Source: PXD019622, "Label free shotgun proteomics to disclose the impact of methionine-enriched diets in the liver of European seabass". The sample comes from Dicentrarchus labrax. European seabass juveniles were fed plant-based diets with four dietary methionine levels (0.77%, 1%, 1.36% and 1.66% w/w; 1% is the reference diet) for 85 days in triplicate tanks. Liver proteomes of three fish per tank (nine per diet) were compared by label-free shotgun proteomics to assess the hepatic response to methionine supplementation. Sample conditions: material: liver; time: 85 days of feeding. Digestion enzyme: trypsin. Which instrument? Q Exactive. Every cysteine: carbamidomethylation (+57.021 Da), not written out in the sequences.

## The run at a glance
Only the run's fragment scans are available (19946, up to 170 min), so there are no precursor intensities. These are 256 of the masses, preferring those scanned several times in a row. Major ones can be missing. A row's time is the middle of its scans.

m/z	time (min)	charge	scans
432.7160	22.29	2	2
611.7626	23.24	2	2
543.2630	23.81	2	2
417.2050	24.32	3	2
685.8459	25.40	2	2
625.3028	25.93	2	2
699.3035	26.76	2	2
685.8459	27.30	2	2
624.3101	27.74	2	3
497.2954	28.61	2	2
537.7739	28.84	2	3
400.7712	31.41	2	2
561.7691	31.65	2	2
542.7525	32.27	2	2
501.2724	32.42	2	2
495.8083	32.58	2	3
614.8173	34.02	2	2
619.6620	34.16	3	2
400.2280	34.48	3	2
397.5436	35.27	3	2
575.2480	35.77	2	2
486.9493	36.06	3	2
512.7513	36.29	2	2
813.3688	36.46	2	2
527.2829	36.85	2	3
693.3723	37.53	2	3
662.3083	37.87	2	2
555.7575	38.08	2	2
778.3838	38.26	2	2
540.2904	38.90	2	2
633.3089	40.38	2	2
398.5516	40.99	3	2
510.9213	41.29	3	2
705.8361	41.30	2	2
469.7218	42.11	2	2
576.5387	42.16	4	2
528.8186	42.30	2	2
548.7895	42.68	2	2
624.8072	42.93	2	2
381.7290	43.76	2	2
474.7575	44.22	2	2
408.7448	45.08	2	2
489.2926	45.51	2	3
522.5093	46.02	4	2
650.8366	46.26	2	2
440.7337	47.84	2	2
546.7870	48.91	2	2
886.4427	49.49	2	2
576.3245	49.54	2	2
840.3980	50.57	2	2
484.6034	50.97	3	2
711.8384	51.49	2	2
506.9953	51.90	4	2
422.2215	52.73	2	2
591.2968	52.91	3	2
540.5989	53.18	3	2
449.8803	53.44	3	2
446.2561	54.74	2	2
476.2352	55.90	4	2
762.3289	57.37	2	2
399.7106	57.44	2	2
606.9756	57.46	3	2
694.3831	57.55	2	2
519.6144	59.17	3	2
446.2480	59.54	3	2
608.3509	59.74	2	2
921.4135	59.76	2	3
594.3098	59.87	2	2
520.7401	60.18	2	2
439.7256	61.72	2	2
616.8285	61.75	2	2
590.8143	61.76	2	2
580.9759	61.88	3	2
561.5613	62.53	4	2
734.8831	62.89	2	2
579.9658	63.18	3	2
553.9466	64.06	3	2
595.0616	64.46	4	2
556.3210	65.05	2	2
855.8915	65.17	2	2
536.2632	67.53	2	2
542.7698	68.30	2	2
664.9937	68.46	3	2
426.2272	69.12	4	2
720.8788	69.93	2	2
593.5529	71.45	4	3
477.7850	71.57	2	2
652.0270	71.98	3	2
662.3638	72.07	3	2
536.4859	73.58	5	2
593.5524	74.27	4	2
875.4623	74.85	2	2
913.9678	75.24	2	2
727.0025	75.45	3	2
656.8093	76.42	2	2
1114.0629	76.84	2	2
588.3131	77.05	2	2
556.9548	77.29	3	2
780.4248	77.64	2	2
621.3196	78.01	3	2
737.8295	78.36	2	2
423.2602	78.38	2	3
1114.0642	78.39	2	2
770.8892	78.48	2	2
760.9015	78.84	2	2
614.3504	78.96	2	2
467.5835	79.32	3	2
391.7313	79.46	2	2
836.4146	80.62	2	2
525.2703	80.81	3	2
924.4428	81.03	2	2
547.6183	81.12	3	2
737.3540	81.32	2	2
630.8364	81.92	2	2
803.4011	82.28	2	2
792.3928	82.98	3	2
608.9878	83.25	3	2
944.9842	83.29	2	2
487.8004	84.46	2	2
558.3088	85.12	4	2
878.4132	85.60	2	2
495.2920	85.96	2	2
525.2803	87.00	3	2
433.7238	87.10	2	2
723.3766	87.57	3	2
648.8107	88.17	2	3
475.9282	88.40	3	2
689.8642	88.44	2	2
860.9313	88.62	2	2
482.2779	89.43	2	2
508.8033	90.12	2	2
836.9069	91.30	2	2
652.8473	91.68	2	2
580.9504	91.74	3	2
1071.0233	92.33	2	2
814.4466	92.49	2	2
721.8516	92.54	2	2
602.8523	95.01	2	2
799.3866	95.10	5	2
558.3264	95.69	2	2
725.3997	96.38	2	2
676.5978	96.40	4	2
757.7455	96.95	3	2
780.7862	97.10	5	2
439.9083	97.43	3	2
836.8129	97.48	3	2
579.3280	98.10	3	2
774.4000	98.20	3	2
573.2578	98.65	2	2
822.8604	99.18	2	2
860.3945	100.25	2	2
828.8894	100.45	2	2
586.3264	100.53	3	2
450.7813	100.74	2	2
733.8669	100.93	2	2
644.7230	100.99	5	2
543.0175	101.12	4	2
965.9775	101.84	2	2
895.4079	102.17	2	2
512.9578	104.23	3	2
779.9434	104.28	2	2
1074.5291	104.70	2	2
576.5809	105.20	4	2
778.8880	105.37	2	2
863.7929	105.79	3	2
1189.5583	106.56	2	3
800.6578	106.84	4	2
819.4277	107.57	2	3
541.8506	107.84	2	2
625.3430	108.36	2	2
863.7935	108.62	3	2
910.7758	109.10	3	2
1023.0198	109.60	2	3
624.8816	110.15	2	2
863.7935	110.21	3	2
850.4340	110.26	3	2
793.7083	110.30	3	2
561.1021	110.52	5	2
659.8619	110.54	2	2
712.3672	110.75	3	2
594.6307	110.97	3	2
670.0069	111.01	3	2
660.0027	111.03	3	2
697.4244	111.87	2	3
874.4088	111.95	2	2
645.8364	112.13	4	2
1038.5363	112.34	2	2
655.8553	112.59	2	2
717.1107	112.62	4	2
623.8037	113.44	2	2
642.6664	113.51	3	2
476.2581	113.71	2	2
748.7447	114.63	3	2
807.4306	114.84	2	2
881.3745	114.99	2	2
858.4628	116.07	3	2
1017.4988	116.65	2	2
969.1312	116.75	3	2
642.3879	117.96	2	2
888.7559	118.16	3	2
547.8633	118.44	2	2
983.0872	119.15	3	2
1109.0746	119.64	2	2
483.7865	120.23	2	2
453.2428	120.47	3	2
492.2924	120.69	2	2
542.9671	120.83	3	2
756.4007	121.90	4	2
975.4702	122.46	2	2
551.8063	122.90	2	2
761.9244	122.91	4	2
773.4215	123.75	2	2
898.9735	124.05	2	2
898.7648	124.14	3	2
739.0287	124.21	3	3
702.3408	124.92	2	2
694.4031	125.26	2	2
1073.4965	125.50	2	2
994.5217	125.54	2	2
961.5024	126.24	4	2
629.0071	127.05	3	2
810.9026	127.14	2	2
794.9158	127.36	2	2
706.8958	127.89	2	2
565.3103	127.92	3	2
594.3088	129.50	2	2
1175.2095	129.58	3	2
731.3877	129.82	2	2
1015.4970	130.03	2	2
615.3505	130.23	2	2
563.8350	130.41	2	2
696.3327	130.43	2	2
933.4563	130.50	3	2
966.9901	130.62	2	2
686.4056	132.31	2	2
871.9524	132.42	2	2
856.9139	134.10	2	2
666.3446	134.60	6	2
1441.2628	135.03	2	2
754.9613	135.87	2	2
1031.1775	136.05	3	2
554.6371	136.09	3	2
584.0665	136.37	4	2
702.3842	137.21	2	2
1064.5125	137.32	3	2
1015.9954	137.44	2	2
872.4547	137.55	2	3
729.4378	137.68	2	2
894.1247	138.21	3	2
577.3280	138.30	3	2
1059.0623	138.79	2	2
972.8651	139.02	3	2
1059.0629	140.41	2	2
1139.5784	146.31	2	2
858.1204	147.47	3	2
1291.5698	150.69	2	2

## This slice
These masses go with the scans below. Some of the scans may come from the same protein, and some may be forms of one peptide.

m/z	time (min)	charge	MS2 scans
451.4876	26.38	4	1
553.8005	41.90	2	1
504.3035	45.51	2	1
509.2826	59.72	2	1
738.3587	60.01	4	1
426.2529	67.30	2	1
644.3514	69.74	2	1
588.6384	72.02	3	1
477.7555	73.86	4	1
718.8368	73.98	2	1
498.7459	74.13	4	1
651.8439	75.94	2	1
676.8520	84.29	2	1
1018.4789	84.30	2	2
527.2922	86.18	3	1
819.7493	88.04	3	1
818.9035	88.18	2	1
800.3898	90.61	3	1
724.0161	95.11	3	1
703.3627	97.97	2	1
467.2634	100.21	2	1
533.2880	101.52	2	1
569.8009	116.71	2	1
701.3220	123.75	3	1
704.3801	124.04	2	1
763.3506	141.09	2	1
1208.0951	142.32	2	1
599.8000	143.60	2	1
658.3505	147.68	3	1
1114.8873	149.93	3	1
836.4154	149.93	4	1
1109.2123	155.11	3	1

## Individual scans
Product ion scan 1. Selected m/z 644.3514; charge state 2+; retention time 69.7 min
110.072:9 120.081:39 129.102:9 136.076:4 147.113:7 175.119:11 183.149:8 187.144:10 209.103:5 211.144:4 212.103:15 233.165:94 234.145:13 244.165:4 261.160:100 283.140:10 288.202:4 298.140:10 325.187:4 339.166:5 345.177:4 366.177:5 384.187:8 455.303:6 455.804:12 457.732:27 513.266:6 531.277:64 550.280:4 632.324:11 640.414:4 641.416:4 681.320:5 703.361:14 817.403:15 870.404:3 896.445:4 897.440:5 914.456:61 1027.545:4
Peak assignments: y1 at 147.11; y2 at 234.15; y5 at 531.28; y6 at 632.32; y7 at 703.36; y8 at 817.40; y9 at 914.46; y9(2+) at 457.73; y10 at 1027.55; b2 at 261.16; y1-H2O at 129.10; y3-H2O at 345.18; y5-H2O at 513.27; y9-H2O at 896.45; a2 at 233.17; internal-IP-CO at 183.15; internal-IP at 211.14; internal-PN at 212.10; internal-PNA at 283.14; internal-PAE at 298.14; internal-IPN at 325.19; internal-PNAT at 384.19; Imm-F at 120.08
Call: FLIPNATPAESK (confident)

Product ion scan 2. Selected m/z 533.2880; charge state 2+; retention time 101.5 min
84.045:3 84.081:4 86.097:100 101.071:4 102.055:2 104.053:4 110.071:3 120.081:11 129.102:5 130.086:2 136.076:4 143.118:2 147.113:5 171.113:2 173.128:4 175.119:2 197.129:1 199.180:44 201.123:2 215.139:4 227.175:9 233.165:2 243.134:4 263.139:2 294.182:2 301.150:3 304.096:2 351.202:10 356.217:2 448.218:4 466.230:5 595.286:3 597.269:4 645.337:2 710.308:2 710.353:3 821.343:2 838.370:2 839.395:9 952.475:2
Peak assignments: y1 at 147.11; y2 at 294.18; y3 at 351.20; y4 at 466.23; y5 at 597.27; y6 at 710.35; y7 at 839.40; y8 at 952.48; b2 at 227.18; b3 at 356.22; y1-H2O at 129.10; y1-NH3 at 130.09; y4-H2O at 448.22; a2 at 199.18; internal-IE-CO at 215.14; internal-IE at 243.13; internal-MDG at 304.10; Imm-E-H2O at 84.05; Imm-K-NH3 at 84.08; Imm-L/I at 86.10; Imm-E at 102.06; Imm-M at 104.05; Imm-F at 120.08
Call: IIELMDGFK (confident)

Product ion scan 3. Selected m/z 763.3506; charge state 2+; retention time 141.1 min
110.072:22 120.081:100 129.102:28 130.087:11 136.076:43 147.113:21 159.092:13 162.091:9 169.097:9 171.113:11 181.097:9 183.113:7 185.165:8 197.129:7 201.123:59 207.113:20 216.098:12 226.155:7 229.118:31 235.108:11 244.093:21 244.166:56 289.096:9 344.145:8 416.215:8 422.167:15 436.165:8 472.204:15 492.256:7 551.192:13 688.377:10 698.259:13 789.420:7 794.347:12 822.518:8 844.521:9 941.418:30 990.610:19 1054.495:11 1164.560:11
Peak assignments: y1 at 147.11; y2 at 244.17; y6 at 794.35; y7 at 941.42; y8 at 1054.50; b2 at 229.12; b3 at 344.15; b4 at 472.20; y1-H2O at 129.10; y1-NH3 at 130.09; y2-H2O at 226.16; y9-H2O at 1164.56; a2 at 201.12; internal-DQ-CO at 216.10; internal-DQ at 244.09; internal-CQ at 289.10; internal-FCQ at 436.17; internal-CQFD at 551.19; Imm-F at 120.08
Call: DLDQIFCQFDPK (confident)

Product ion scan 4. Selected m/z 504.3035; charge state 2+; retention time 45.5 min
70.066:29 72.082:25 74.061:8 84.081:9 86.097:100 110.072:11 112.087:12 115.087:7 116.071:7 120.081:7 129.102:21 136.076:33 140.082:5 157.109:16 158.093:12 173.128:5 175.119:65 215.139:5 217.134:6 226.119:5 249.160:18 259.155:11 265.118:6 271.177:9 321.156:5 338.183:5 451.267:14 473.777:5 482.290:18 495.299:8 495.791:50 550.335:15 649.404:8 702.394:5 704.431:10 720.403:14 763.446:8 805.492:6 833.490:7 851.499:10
Peak assignments: y1 at 175.12; y6 at 704.43; y7 at 851.50; b6 at 720.40; b7 at 833.49; y1-H2O at 157.11; y1-NH3 at 158.09; y2-NH3 at 271.18; b6-H2O at 702.39; a7 at 805.49; precursor-H2O(2+) at 495.30; precursor-NH3(2+) at 495.79; internal-TL at 215.14; Imm-T at 74.06; Imm-L/I at 86.10; Imm-R-NH3 at 112.09; Imm-F at 120.08
Call: RFTLTTLR (confident)

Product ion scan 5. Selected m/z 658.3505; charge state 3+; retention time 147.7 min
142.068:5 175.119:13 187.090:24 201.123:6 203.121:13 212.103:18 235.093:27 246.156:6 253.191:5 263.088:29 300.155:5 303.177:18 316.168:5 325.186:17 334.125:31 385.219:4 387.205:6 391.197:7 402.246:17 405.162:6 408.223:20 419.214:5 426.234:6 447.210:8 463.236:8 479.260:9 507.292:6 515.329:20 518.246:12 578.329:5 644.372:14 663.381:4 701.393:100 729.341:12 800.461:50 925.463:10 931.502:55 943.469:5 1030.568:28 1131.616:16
Peak assignments: y1 at 175.12; y2 at 246.16; y3 at 303.18; y4 at 402.25; y5 at 515.33; y6 at 644.37; y7 at 701.39; y8 at 800.46; y9 at 931.50; y10 at 1030.57; y11 at 1131.62; b2 at 263.09; b3 at 334.13; b4 at 447.21; b5 at 518.25; b7 at 729.34; b9 at 943.47; y4-NH3 at 385.22; b9-H2O at 925.46; a2 at 235.09; a4 at 419.21; internal-TV at 201.12; internal-PN at 212.10; internal-GEL at 300.16; internal-MAI at 316.17; internal-PNL at 325.19; internal-MAIA at 387.21; internal-PNLT at 426.23
Call: MMAIAPNLTVMVGELVGAR (confident)

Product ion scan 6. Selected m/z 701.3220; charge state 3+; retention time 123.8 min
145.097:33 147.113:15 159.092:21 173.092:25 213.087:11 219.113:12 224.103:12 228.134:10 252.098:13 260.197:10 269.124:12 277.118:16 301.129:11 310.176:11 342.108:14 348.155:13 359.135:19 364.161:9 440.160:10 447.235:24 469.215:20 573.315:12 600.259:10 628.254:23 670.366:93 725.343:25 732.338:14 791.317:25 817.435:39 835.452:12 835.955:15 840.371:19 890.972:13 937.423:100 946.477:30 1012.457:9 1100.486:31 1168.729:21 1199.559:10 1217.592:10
Peak assignments: y1 at 147.11; y2 at 310.18; y3 at 447.24; y5 at 725.34; y6 at 840.37; y7 at 937.42; y7(2+) at 469.22; y8 at 1100.49; y9 at 1199.56; b3 at 269.12; b3-NH3 at 252.10; b5-NH3 at 440.16; internal-GVA at 228.13; internal-AFE at 348.16; internal-PDFMH at 628.25; internal-PDFMHY at 791.32
Call: NGPMGVAFEVYPDFMHYK (confident)

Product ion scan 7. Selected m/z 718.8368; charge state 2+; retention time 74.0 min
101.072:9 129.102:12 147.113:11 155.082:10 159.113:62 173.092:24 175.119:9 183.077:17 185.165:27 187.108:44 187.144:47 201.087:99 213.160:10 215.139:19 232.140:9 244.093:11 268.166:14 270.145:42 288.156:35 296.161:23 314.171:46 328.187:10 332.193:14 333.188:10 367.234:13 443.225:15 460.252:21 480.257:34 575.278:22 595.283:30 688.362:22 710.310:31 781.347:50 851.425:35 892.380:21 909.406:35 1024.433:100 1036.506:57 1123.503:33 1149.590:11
Peak assignments: y1 at 175.12; y2 at 232.14; y3 at 333.19; y4 at 480.26; y5 at 595.28; y6 at 710.31; y7 at 781.35; y8 at 909.41; y9 at 1024.43; y10 at 1123.50; b2 at 201.09; b3 at 314.17; y8-NH3 at 892.38; b2-H2O at 183.08; b3-H2O at 296.16; a2 at 173.09; internal-LV-CO at 185.17; internal-LV at 213.16; internal-DQ at 244.09; internal-LVD at 328.19; Imm-Q at 101.07
Call: EALVDQADDFTGR (confident)

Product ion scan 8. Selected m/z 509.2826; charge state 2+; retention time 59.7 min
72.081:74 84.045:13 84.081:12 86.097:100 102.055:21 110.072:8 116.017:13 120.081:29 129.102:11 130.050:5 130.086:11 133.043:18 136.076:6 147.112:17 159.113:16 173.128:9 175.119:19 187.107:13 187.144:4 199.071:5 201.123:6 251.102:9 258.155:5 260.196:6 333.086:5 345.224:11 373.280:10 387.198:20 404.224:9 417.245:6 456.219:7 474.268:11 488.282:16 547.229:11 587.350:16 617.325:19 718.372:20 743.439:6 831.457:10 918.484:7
Peak assignments: y1 at 175.12; y3 at 417.25; y4 at 488.28; y5 at 617.33; y6 at 718.37; y7 at 831.46; y8 at 918.48; b2 at 187.11; a2 at 159.11; internal-SL-CO at 173.13; internal-SL at 201.12; Imm-V at 72.08; Imm-E-H2O at 84.05; Imm-L/I at 86.10; Imm-E at 102.06
Call: VSLTEAIER (confident)

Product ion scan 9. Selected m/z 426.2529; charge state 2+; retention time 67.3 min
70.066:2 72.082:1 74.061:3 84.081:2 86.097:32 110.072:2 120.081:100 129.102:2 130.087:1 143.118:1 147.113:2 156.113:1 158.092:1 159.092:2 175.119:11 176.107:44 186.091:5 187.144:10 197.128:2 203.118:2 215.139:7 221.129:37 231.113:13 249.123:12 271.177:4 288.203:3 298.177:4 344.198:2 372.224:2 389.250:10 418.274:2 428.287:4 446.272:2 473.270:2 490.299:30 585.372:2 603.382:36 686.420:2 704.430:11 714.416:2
Peak assignments: y1 at 175.12; y2 at 288.20; y3 at 389.25; y4 at 490.30; y5 at 603.38; y6 at 704.43; b2 at 249.12; y1-NH3 at 158.09; y2-NH3 at 271.18; y3-NH3 at 372.22; y4-NH3 at 473.27; y5-H2O at 585.37; y6-H2O at 686.42; b2-H2O at 231.11; b3-H2O at 344.20; a2 at 221.13; internal-TL-CO at 187.14; internal-TL-H2O at 197.13; internal-TL at 215.14; Imm-T at 74.06; Imm-L/I at 86.10; Imm-F at 120.08
Call: FTLTTLR (confident)

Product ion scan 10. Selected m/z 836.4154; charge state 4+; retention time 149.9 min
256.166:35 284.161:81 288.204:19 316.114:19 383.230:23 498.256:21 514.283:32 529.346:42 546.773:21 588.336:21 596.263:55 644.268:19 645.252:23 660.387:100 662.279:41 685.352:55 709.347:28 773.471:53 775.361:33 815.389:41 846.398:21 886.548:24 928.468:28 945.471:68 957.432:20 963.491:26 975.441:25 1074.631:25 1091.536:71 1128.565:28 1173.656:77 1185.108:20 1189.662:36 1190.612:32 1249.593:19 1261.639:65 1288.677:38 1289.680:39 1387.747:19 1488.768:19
Peak assignments: y2 at 288.20; y4 at 529.35; y5 at 660.39; y6 at 773.47; y7 at 886.55; y9 at 1074.63; y10 at 1189.66; y16(2+) at 963.49; b6 at 662.28; b7 at 775.36; b8 at 846.40; b9 at 975.44; b6-H2O at 644.27; b6-NH3 at 645.25; b9-H2O at 957.43; internal-AIA at 256.17; internal-DEA at 316.11
Call: QAFDEAIAELDTLNEDSYKDSTLIMQLLR (probable)

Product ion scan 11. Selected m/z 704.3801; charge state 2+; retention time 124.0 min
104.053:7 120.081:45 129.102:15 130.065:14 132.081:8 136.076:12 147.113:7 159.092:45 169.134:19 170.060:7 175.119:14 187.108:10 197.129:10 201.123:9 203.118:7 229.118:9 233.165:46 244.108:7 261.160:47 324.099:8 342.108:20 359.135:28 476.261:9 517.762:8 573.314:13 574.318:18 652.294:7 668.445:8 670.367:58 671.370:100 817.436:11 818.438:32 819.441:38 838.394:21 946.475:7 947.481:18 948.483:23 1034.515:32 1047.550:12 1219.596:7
Peak assignments: y1 at 147.11; y5 at 652.29; y7 at 838.39; y9 at 1034.52; y9(2+) at 517.76; b2 at 261.16; y1-H2O at 129.10; a2 at 233.17; Imm-F at 120.08
Call: LFLPVSVQDFDK (probable)

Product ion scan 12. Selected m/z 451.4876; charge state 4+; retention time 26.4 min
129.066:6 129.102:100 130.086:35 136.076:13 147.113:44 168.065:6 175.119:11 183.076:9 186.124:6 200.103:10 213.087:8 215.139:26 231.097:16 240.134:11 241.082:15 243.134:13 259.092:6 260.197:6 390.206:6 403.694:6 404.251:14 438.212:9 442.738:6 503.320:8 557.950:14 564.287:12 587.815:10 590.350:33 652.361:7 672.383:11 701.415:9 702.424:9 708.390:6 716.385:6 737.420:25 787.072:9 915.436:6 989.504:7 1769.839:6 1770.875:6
Peak assignments: y1 at 147.11; y2 at 260.20; y4 at 404.25; y5 at 503.32; y6 at 590.35; y7 at 737.42; y9 at 989.50; y11(2+) at 587.82; y13(2+) at 716.39; b2 at 243.13; y1-H2O at 129.10; y1-NH3 at 130.09; a2 at 215.14; internal-GKDH at 438.21
Call: IEEEKGKDHFSVSGLK (confident)

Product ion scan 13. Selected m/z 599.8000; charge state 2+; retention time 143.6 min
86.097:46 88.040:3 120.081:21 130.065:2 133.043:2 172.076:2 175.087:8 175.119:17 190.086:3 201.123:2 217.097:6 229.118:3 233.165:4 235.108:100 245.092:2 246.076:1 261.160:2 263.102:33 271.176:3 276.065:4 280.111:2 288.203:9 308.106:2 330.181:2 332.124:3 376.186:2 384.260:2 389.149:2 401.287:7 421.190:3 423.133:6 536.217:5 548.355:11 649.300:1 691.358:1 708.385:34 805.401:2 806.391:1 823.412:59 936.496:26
Peak assignments: y1 at 175.12; y2 at 288.20; y3 at 401.29; y4 at 548.36; y5 at 708.39; y6 at 823.41; y7 at 936.50; b2 at 263.10; b3 at 376.19; y2-NH3 at 271.18; y3-NH3 at 384.26; y5-NH3 at 691.36; y6-H2O at 805.40; y6-NH3 at 806.39; b2-H2O at 245.09; a1 at 88.04; a2 at 235.11; internal-ID-CO at 201.12; internal-ID at 229.12; internal-FI-CO at 233.17; internal-FI at 261.16; internal-DC at 276.07; internal-CF-CO at 280.11; internal-CF at 308.11; internal-IDC at 389.15; internal-CFL at 421.19; internal-DCF at 423.13; internal-FIDC at 536.22; Imm-L/I at 86.10; Imm-F at 120.08; Imm-C(cam) at 133.04
Call: DFIDCFLIR (confident)

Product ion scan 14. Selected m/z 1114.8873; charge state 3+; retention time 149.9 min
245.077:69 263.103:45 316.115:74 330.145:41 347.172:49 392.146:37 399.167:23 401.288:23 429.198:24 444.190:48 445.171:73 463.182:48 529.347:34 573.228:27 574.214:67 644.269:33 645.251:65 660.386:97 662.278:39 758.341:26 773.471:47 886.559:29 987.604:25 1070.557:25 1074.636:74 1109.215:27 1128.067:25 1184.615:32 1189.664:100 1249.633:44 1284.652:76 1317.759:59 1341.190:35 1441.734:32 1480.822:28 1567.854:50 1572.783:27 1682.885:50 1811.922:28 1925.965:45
The same neutral mass as scan 10, in a different charge state and at about the same time. Shared peaks include that scan's b6, y4, y5, y6, y7, y9 and y10.
Peak assignments: y3 at 401.29; y4 at 529.35; y5 at 660.39; y6 at 773.47; y7 at 886.56; y8 at 987.60; y9 at 1074.64; y10 at 1189.66; y11 at 1317.76; y12 at 1480.82; y13 at 1567.85; y14 at 1682.89; y15 at 1811.92; y16 at 1925.97; y18(2+) at 1070.56; y19(2+) at 1128.07; y20(2+) at 1184.62; y22(2+) at 1284.65; y23(2+) at 1341.19; b3 at 347.17; b6 at 662.28; b3-NH3 at 330.15; b4-H2O at 444.19; b4-NH3 at 445.17; b5-H2O at 573.23; b5-NH3 at 574.21; b6-H2O at 644.27; b6-NH3 at 645.25; b7-NH3 at 758.34; precursor-NH3(3+) at 1109.22; internal-DE at 245.08; internal-FD at 263.10; internal-DEA at 316.12; internal-FDE at 392.15; internal-DEAI at 429.20; internal-AFDE at 463.18
Call: QAFDEAIAELDTLNEDSYKDSTLIMQLLR (confident)

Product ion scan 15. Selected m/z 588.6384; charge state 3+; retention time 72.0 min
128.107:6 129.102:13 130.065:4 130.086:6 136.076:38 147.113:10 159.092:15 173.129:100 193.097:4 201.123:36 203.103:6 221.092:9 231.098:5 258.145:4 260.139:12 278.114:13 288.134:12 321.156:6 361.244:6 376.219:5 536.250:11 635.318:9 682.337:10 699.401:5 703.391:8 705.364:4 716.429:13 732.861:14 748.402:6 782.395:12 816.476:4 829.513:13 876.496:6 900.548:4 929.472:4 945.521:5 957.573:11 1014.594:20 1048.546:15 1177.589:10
Peak assignments: y1 at 147.11; y3 at 376.22; y4 at 536.25; y5 at 635.32; y6 at 748.40; y7 at 876.50; y9 at 1048.55; y10 at 1177.59; y11(2+) at 682.34; y12(2+) at 732.86; y13(2+) at 782.40; b2 at 201.12; y1-H2O at 129.10; y1-NH3 at 130.09; y2-NH3 at 258.15; a2 at 173.13; internal-TW-CO at 260.14; internal-TW at 288.13; Imm-W at 159.09
Call: SLVTWEGDKLVCTQK (confident)
Apparently also in the isolation window: YGGALQNLTLK, 2+, precursor 589.33. Ions: b2 at 221.09; b3 at 278.11; y3 at 361.24; y6 at 716.43; y7 at 829.51; y8 at 900.55; y9 at 957.57; y10 at 1014.59

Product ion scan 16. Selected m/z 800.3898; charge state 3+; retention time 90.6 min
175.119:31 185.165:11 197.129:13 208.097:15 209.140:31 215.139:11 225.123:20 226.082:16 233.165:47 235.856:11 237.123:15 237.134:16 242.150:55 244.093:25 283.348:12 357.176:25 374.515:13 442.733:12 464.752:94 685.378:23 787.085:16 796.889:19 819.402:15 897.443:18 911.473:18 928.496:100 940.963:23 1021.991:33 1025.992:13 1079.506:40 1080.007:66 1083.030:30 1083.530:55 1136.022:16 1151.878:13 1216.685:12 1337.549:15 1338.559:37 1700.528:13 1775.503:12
Peak assignments: y1 at 175.12; y8 at 928.50; y8(2+) at 464.75; y14(2+) at 796.89; y18(2+) at 1021.99; y19(2+) at 1079.51; b2 at 242.15; b3 at 357.18; y8-NH3 at 911.47; b2-NH3 at 225.12; internal-QD at 244.09; y19(2+) M+1 at 1080.01
Call: LQDYSSIFTEATDPSSQTRPR (probable)

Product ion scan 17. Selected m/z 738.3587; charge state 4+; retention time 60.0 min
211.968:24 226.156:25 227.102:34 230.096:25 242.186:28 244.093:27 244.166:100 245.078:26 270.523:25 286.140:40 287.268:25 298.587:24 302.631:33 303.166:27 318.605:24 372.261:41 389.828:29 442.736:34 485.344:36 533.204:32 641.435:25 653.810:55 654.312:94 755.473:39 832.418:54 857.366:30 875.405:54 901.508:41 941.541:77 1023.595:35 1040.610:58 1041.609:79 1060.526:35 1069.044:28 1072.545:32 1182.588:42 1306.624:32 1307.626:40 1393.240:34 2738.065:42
Peak assignments: y2 at 244.17; y3 at 372.26; y4 at 485.34; y6 at 641.44; y7 at 755.47; y9 at 941.54; y10 at 1040.61; y19(2+) at 1069.04; b3 at 286.14; y2-H2O at 226.16; y19-NH3(2+) at 1060.53
Call: VADQSSPEDDQSTHQWVVGENGVLKPK (probable)

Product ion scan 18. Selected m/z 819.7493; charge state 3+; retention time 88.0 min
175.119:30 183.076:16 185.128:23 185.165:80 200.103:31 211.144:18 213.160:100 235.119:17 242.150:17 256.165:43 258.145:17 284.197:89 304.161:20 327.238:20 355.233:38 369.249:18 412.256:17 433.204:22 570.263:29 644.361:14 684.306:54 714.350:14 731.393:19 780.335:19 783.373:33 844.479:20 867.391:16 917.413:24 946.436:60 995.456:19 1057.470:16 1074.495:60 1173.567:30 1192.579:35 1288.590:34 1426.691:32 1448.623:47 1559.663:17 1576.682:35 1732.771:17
Peak assignments: y1 at 175.12; y2 at 304.16; y3 at 433.20; y4 at 570.26; y5 at 684.31; y6 at 783.37; y7 at 946.44; y8 at 1074.50; y9 at 1173.57; y10 at 1288.59; y11 at 1448.62; y12 at 1576.68; y14 at 1732.77; y15(2+) at 917.41; y17(2+) at 995.46; b2 at 213.16; b3 at 284.20; b4 at 355.23; y8-NH3 at 1057.47; y12-NH3 at 1559.66; y12-NH3(2+) at 780.34; a2 at 185.17; a4 at 327.24; internal-LA at 185.13; internal-ALG at 242.15; internal-LAA at 256.17; internal-GVT at 258.15; internal-LAAL at 369.25
Call: VLAALGVTGVQCDVQYVNHEER (probable)

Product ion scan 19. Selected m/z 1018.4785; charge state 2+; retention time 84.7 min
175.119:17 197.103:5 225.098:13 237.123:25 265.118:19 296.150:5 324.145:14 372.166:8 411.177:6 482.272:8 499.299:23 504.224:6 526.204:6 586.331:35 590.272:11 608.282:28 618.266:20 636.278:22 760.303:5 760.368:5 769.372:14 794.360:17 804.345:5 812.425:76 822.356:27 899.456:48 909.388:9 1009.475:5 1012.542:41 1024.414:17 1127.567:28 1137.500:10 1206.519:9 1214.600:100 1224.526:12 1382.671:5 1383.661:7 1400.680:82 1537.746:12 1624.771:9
Peak assignments: y1 at 175.12; y4 at 499.30; y5 at 586.33; y7 at 812.43; y8 at 899.46; y9 at 1012.54; y10 at 1127.57; y11 at 1214.60; y12 at 1400.68; y13 at 1537.75; y13(2+) at 769.37; y14 at 1624.77; b2 at 265.12; b5 at 636.28; b6 at 822.36; b7 at 909.39; b8 at 1024.41; b9 at 1137.50; b10 at 1224.53; y4-NH3 at 482.27; y12-H2O at 1382.67; y12-NH3 at 1383.66; y13-H2O(2+) at 760.37; b5-H2O at 618.27; b6-H2O at 804.35; b10-H2O at 1206.52; a2 at 237.12; a5 at 608.28; a6 at 794.36; precursor-H2O(2+) at 1009.48; internal-SH-CO at 197.10; internal-SH at 225.10; internal-HW-CO at 296.15; internal-HW at 324.15; internal-FSH at 372.17; internal-SHW at 411.18; internal-HWSD at 526.20
Call: TYFSHWSDLSPESPQVR (confident)

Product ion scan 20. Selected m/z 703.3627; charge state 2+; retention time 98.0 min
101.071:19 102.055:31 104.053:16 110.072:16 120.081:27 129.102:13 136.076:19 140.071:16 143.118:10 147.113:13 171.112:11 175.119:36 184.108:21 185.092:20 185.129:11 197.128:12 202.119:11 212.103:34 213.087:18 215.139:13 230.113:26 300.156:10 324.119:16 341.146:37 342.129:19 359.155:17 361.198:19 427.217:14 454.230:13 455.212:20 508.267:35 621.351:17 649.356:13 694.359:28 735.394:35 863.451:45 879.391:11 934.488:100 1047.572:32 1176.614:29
Peak assignments: y1 at 175.12; y2 at 361.20; y3 at 508.27; y4 at 621.35; y5 at 735.39; y6 at 863.45; y7 at 934.49; y8 at 1047.57; y9 at 1176.61; b2 at 230.11; b3 at 359.16; b2-H2O at 212.10; b2-NH3 at 213.09; b3-H2O at 341.15; b3-NH3 at 342.13; b4-H2O at 454.23; b4-NH3 at 455.21; a1 at 101.07; a2 at 202.12; precursor-H2O(2+) at 694.36; internal-IA at 185.13; Imm-E at 102.06; Imm-F at 120.08
Call: QTEIAQNIFWR (confident)

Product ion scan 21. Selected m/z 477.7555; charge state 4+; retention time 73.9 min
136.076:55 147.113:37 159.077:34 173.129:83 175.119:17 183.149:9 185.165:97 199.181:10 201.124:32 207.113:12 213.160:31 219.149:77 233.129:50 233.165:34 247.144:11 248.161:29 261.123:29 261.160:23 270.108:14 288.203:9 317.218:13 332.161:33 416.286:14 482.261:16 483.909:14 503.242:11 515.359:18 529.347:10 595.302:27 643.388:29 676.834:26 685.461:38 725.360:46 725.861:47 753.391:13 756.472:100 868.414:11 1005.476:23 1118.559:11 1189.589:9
Peak assignments: y1 at 147.11; y2 at 248.16; y4 at 482.26; y6 at 753.39; y7 at 868.41; y8 at 1005.48; y8(2+) at 503.24; y9 at 1118.56; y10 at 1189.59; y10(2+) at 595.30; y11(2+) at 676.83; y12(2+) at 725.36; y12(3+) at 483.91; b2 at 213.16; a2 at 185.17; internal-PYA at 332.16; Imm-Y at 136.08; y12(2+) M+1 at 725.86
Call: VLFVPYALHDRDAYTK (confident)

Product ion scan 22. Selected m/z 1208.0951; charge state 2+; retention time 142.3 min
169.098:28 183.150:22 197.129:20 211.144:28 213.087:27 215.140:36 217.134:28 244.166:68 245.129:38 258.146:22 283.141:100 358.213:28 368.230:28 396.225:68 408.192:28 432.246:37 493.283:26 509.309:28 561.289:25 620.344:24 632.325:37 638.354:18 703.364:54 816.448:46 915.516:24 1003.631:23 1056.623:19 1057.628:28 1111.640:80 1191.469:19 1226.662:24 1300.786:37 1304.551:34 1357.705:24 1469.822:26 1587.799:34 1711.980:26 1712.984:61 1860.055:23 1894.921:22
Peak assignments: y4 at 432.25; y5 at 561.29; y6 at 632.33; y7 at 703.36; y8 at 816.45; y9 at 915.52; y11 at 1111.64; y12 at 1226.66; y13 at 1357.71; y15 at 1587.80; y18 at 1894.92; b2 at 211.14; b3 at 358.21; b11 at 1304.55; y2-H2O at 258.15; a2 at 183.15; internal-PFY at 408.19
Call: IPFYGSYTEMDPVVIAAEGVEK (confident)

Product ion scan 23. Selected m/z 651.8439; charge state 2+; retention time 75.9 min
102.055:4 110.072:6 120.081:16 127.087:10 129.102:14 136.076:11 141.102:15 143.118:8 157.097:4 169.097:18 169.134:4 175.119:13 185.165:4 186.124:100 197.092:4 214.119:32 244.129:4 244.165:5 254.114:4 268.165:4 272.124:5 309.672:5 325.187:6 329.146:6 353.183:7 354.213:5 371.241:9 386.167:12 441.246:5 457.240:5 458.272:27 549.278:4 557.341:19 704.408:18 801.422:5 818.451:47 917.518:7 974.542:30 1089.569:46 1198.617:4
Peak assignments: y1 at 175.12; y3 at 371.24; y4 at 458.27; y5 at 557.34; y6 at 704.41; y7 at 818.45; y8 at 917.52; y9 at 974.54; y10 at 1089.57; b2 at 214.12; b3 at 329.15; b4 at 386.17; y3-NH3 at 354.21; y4-NH3 at 441.25; y7-NH3 at 801.42; b2-NH3 at 197.09; a2 at 186.12; internal-GV-CO at 129.10; internal-GV at 157.10; internal-VDG at 272.12; Imm-F at 120.08
Call: NVDGVNFVSPVR (confident)

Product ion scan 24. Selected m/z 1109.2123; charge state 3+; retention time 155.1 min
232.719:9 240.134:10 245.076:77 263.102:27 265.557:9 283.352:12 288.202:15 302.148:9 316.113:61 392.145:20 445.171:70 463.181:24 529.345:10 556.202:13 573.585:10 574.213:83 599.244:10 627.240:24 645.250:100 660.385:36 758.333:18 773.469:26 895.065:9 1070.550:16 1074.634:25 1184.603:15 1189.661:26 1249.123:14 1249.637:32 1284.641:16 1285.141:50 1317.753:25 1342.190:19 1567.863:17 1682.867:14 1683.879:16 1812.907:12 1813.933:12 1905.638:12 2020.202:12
Against scan 10, this peptide measures about 17.02 Da lighter. Recurring here: scan 10's y2, y4, y5, y6, y9 and y10. Shifted by that mass: that scan's b6 to 645.25, b7 to 758.33.
Peak assignments: y2 at 288.20; y4 at 529.35; y5 at 660.39; y6 at 773.47; y9 at 1074.63; y10 at 1189.66; y11 at 1317.75; y14 at 1682.87; y18(2+) at 1070.55; y20(2+) at 1184.60; y21(2+) at 1249.12; y22(2+) at 1284.64; b4 at 445.17; b5 at 574.21; b6 at 645.25; b7 at 758.33; b5-H2O at 556.20; b6-H2O at 627.24; a3 at 302.15; internal-DE at 245.08; internal-FD at 263.10; internal-DEA at 316.11; internal-FDE at 392.15; internal-AFDE at 463.18; y14 M+1 at 1683.88
Call: [-17.0265]-QAFDEAIAELDTLNEDSYKDSTLIMQLLR (confident)

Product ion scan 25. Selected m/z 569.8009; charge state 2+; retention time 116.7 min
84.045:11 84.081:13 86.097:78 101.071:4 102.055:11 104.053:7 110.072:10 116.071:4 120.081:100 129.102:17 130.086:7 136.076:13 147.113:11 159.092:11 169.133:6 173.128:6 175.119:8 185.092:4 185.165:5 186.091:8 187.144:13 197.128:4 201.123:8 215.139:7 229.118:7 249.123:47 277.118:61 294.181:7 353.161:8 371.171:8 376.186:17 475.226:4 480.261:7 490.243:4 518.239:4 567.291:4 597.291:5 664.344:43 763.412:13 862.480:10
Peak assignments: y1 at 147.11; y2 at 294.18; y3 at 480.26; y4 at 567.29; y5 at 664.34; y6 at 763.41; y7 at 862.48; b2 at 277.12; b3 at 376.19; y1-H2O at 129.10; y1-NH3 at 130.09; a2 at 249.12; internal-VP-CO at 169.13; internal-PS at 185.09; internal-VP at 197.13; internal-EV-CO at 201.12; internal-EV at 229.12; internal-PSW-H2O at 353.16; internal-PSW at 371.17; internal-PSWF at 518.24; Imm-E-H2O at 84.05; Imm-K-NH3 at 84.08; Imm-E at 102.06; Imm-F at 120.08; Imm-W at 159.09
Call: FEVVPSWFK (confident)

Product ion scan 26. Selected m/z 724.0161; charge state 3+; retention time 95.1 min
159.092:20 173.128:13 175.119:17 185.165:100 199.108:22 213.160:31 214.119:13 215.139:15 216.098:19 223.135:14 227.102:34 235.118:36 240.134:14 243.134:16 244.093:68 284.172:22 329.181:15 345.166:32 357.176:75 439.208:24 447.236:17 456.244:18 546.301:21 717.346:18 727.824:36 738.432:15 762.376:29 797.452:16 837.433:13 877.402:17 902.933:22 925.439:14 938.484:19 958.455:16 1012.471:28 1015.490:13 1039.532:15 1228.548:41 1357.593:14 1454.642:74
Peak assignments: y2 at 284.17; y3 at 447.24; y4 at 546.30; y6 at 762.38; y7 at 925.44; y8 at 1012.47; y10 at 1228.55; y11 at 1357.59; y12 at 1454.64; y12(2+) at 727.82; b2 at 213.16; b4 at 456.24; a2 at 185.17; internal-PE-CO at 199.11; internal-VN at 214.12; internal-EL-CO at 215.14; internal-NE-CO at 216.10; internal-PE at 227.10; internal-EL at 243.13; internal-NE at 244.09; internal-NEL at 357.18
Call: LVNELFPESESYTDVYHK (confident)

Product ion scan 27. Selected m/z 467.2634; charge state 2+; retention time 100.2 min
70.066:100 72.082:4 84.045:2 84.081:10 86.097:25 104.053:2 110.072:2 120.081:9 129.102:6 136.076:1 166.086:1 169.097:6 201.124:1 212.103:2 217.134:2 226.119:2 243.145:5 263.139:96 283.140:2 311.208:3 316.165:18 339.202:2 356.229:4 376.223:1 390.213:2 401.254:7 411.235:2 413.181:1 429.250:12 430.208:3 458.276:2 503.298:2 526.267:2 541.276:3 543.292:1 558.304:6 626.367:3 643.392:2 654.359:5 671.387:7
Peak assignments: y1 at 166.09; y2 at 263.14; y3 at 376.22; b2 at 243.15; b4 at 411.24; b5 at 558.30; b6 at 671.39; b2-NH3 at 226.12; b5-NH3 at 541.28; b6-NH3 at 654.36; a6 at 643.39; internal-PA at 169.10; internal-NP at 212.10; internal-NPA at 283.14; internal-PAF at 316.17; internal-PAFL at 429.25; internal-NPAF at 430.21; Imm-P at 70.07; Imm-K-NH3 at 84.08; Imm-L/I at 86.10; Imm-F at 120.08
Call: KNPAFLPF (confident)

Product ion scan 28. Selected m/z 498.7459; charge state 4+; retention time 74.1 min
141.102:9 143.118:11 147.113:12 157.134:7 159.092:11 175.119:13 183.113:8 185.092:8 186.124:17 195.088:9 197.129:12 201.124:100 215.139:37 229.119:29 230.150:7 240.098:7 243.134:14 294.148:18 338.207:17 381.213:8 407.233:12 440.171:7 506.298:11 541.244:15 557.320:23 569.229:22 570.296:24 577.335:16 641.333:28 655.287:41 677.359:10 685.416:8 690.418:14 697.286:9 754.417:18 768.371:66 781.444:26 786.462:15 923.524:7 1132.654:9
Peak assignments: y1 at 175.12; y4 at 557.32; y5 at 685.42; y6 at 786.46; y7 at 923.52; y11(2+) at 677.36; b2 at 195.09; Imm-W at 159.09
Call: HGNWGSGLEMHTKPWVR (probable)

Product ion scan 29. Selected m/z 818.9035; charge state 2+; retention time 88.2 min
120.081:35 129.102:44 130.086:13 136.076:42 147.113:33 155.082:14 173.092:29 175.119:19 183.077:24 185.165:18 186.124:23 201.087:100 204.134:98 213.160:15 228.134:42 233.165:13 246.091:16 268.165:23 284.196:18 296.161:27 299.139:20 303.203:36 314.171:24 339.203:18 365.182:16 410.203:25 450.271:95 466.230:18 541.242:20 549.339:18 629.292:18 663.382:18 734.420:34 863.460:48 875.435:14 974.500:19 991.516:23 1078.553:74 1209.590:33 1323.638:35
Peak assignments: y1 at 147.11; y2 at 204.13; y3 at 303.20; y4 at 450.27; y5 at 549.34; y6 at 663.38; y7 at 734.42; y8 at 863.46; y9 at 991.52; y10 at 1078.55; y11 at 1209.59; y12 at 1323.64; b2 at 201.09; b3 at 314.17; y1-H2O at 129.10; y1-NH3 at 130.09; y2-H2O at 186.12; y9-NH3 at 974.50; b2-H2O at 183.08; b3-H2O at 296.16; b4-H2O at 410.20; b5-H2O at 541.24; a2 at 173.09; internal-IN at 228.13; internal-NM at 246.09; Imm-F at 120.08
Call: EAINMSQEANVFVGK (confident)

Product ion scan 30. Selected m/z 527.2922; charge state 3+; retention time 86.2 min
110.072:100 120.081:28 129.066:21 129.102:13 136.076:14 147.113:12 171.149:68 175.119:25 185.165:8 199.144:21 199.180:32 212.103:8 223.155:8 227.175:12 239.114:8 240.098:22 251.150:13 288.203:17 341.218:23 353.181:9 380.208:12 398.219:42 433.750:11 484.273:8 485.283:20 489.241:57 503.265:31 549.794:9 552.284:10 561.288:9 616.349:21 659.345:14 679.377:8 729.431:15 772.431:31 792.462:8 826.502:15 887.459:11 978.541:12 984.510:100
Peak assignments: y1 at 175.12; y5 at 489.24; y7 at 659.35; y8 at 772.43; y9 at 887.46; y10 at 984.51; y11(2+) at 561.29; b2 at 199.14; b9 at 978.54; y11-H2O(2+) at 552.28; a2 at 171.15; internal-GA at 129.07; internal-LH-CO at 223.16; internal-LH at 251.15; internal-LGIG at 341.22; internal-FLH at 398.22; Imm-H at 110.07; Imm-F at 120.08
Call: VVFLHPDLGIGGAER (confident)

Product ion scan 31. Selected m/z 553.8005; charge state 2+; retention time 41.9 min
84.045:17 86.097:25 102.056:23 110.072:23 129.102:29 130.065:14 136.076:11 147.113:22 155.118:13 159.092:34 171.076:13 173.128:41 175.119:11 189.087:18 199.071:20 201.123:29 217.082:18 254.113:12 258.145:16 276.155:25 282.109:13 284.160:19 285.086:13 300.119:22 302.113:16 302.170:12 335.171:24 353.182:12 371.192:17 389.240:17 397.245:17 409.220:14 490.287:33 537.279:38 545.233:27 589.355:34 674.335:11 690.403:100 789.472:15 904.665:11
Peak assignments: y1 at 147.11; y2 at 276.16; y3 at 389.24; y4 at 490.29; y5 at 589.36; y6 at 690.40; y7 at 789.47; b2 at 217.08; y1-H2O at 129.10; y2-H2O at 258.15; b2-H2O at 199.07; b3-H2O at 300.12; a1 at 102.06; a2 at 189.09; internal-TV-CO at 173.13; internal-TV at 201.12; internal-TVT-H2O at 284.16; internal-TVT at 302.17; Imm-E-H2O at 84.05; Imm-L/I at 86.10
Call: ESTVTVTLEK (confident)

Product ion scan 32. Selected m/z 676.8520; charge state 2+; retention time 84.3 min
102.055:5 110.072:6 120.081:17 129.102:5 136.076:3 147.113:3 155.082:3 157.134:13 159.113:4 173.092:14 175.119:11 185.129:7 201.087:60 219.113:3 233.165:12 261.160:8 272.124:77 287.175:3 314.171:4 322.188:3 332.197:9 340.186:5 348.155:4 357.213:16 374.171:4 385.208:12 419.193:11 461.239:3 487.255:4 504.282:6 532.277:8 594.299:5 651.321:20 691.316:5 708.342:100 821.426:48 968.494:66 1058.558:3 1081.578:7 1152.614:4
Peak assignments: y1 at 175.12; y2 at 322.19; y5 at 594.30; y6 at 651.32; y7 at 708.34; y8 at 821.43; y9 at 968.49; y10 at 1081.58; y11 at 1152.61; b2 at 201.09; b3 at 272.12; b4 at 385.21; b5 at 532.28; y7-NH3 at 691.32; a2 at 173.09; a4 at 357.21; a5 at 504.28; internal-AI-CO at 157.13; internal-AI at 185.13; internal-IF-CO at 233.17; internal-IF at 261.16; internal-EAI at 314.17; internal-AIF at 332.20; internal-EAIF at 461.24; Imm-E at 102.06; Imm-F at 120.08
Call: AEAIFIGGGNTFR (confident)

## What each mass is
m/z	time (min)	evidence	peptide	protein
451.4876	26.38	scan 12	IEEEKGKDHFSVSGLK	rad23b
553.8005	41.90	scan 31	ESTVTVTLEK	Dipeptidyl peptidase 1 (A0A8C4NQH2)
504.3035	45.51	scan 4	RFTLTTLR	Cytochrome P450 2G1 (A0A8C4ENN1)
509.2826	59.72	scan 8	VSLTEAIER	Interferon-induced GTP-binding protein Mx (Q3L897)
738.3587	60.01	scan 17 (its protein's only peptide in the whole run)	VADQSSPEDDQSTHQWVVGENGVLKPK	ppp1r1b (rests on one peptide)
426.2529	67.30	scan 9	FTLTTLR	Cytochrome P450 2G1 (A0A8C4ENN1)
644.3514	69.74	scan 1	FLIPNATPAESK	ywhaba
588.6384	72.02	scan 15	SLVTWEGDKLVCTQK	Cellular retinoic acid-binding protein 1 (A0A8C4E8R6)
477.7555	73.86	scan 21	VLFVPYALHDRDAYTK	si:dkey-69o16.5
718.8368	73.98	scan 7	EALVDQADDFTGR	Cytochrome P450 2G1 (A0A8C4ENN1)
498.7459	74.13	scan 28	HGNWGSGLEMHTKPWVR	Betaine-homocysteine methyltransferase (A0A8C4DC83)
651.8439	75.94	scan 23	NVDGVNFVSPVR	Dipeptidyl peptidase 1 (A0A8C4NQH2)
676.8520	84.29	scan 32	AEAIFIGGGNTFR	si:dkey-69o16.5
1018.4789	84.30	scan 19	TYFSHWSDLSPESPQVR	Globin domain-containing protein (A0A8P4KR17)
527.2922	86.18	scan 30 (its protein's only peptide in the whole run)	VVFLHPDLGIGGAER	alg2 (rests on one peptide)
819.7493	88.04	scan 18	VLAALGVTGVQCDVQYVNHEER	mars1
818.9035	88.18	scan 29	EAINMSQEANVFVGK	pgm3
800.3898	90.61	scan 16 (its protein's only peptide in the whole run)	LQDYSSIFTEATDPSSQTRPR	wash1 (rests on one peptide)
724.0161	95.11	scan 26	LVNELFPESESYTDVYHK	gda
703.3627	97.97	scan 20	QTEIAQNIFWR	mars1
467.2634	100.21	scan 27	KNPAFLPF	Cytochrome P450 2G1 (A0A8C4ENN1)
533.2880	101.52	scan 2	IIELMDGFK	asmtl
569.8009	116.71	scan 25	FEVVPSWFK	asmtl
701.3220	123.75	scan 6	NGPMGVAFEVYPDFMHYK	Dipeptidyl peptidase 1 (A0A8C4NQH2)
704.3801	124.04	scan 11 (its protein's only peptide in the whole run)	LFLPVSVQDFDK	lig3 (rests on one peptide)
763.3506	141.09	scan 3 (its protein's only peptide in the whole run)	DLDQIFCQFDPK	2-oxoglutarate dehydrogenase complex component E1 (A0A8C4EAV0) (rests on one peptide)
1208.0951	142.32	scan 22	IPFYGSYTEMDPVVIAAEGVEK	srp54
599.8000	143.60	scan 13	DFIDCFLIR	Cytochrome P450 2G1 (A0A8C4ENN1)
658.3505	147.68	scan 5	MMAIAPNLTVMVGELVGAR	nop58
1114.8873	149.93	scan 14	QAFDEAIAELDTLNEDSYKDSTLIMQLLR	ywhaba
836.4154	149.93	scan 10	QAFDEAIAELDTLNEDSYKDSTLIMQLLR	ywhaba
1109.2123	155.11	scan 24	[-17.0265]-QAFDEAIAELDTLNEDSYKDSTLIMQLLR	ywhaba

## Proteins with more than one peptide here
- Scans 1, 10, 14 and 24: 2 peptides of Tyrosine 3-monooxygenase/tryptophan 5-monooxygenase activation protein, beta polypeptide a (ywhaba, A0A8C4EZF2). These scans cover residues 104-115 and 194-222 of its 244 residues.
- Scans 2 and 25: 2 peptides of Acetylserotonin O-methyltransferase-like (asmtl, A0A8C4EK97). These scans cover residues 35-43 and 352-360 of its 688 residues.
- Scans 4, 7, 9, 13 and 27: 5 peptides of Cytochrome P450 2G1 (LOC127363091, A0A8C4ENN1). These scans cover residues 84-96, 124-131, 264-272 and 423-430 of its 492 residues.
- Scans 6, 23 and 31: 3 peptides of Dipeptidyl peptidase 1 (A0A8C4NQH2). These scans cover residues 59-68, 224-235 and 351-368 of its 447 residues.
- Scans 18 and 20: 2 peptides of Methionine--tRNA ligase, cytoplasmic (mars1, A0A8C4E8Q1). These scans cover residues 15-36 and 365-375 of its 927 residues.
- Scans 21 and 32: 2 peptides of Alpha-aspartyl dipeptidase (si:dkey-69o16.5, A0A8C4EN86). These scans cover residues 39-54 and 83-95 of its 240 residues.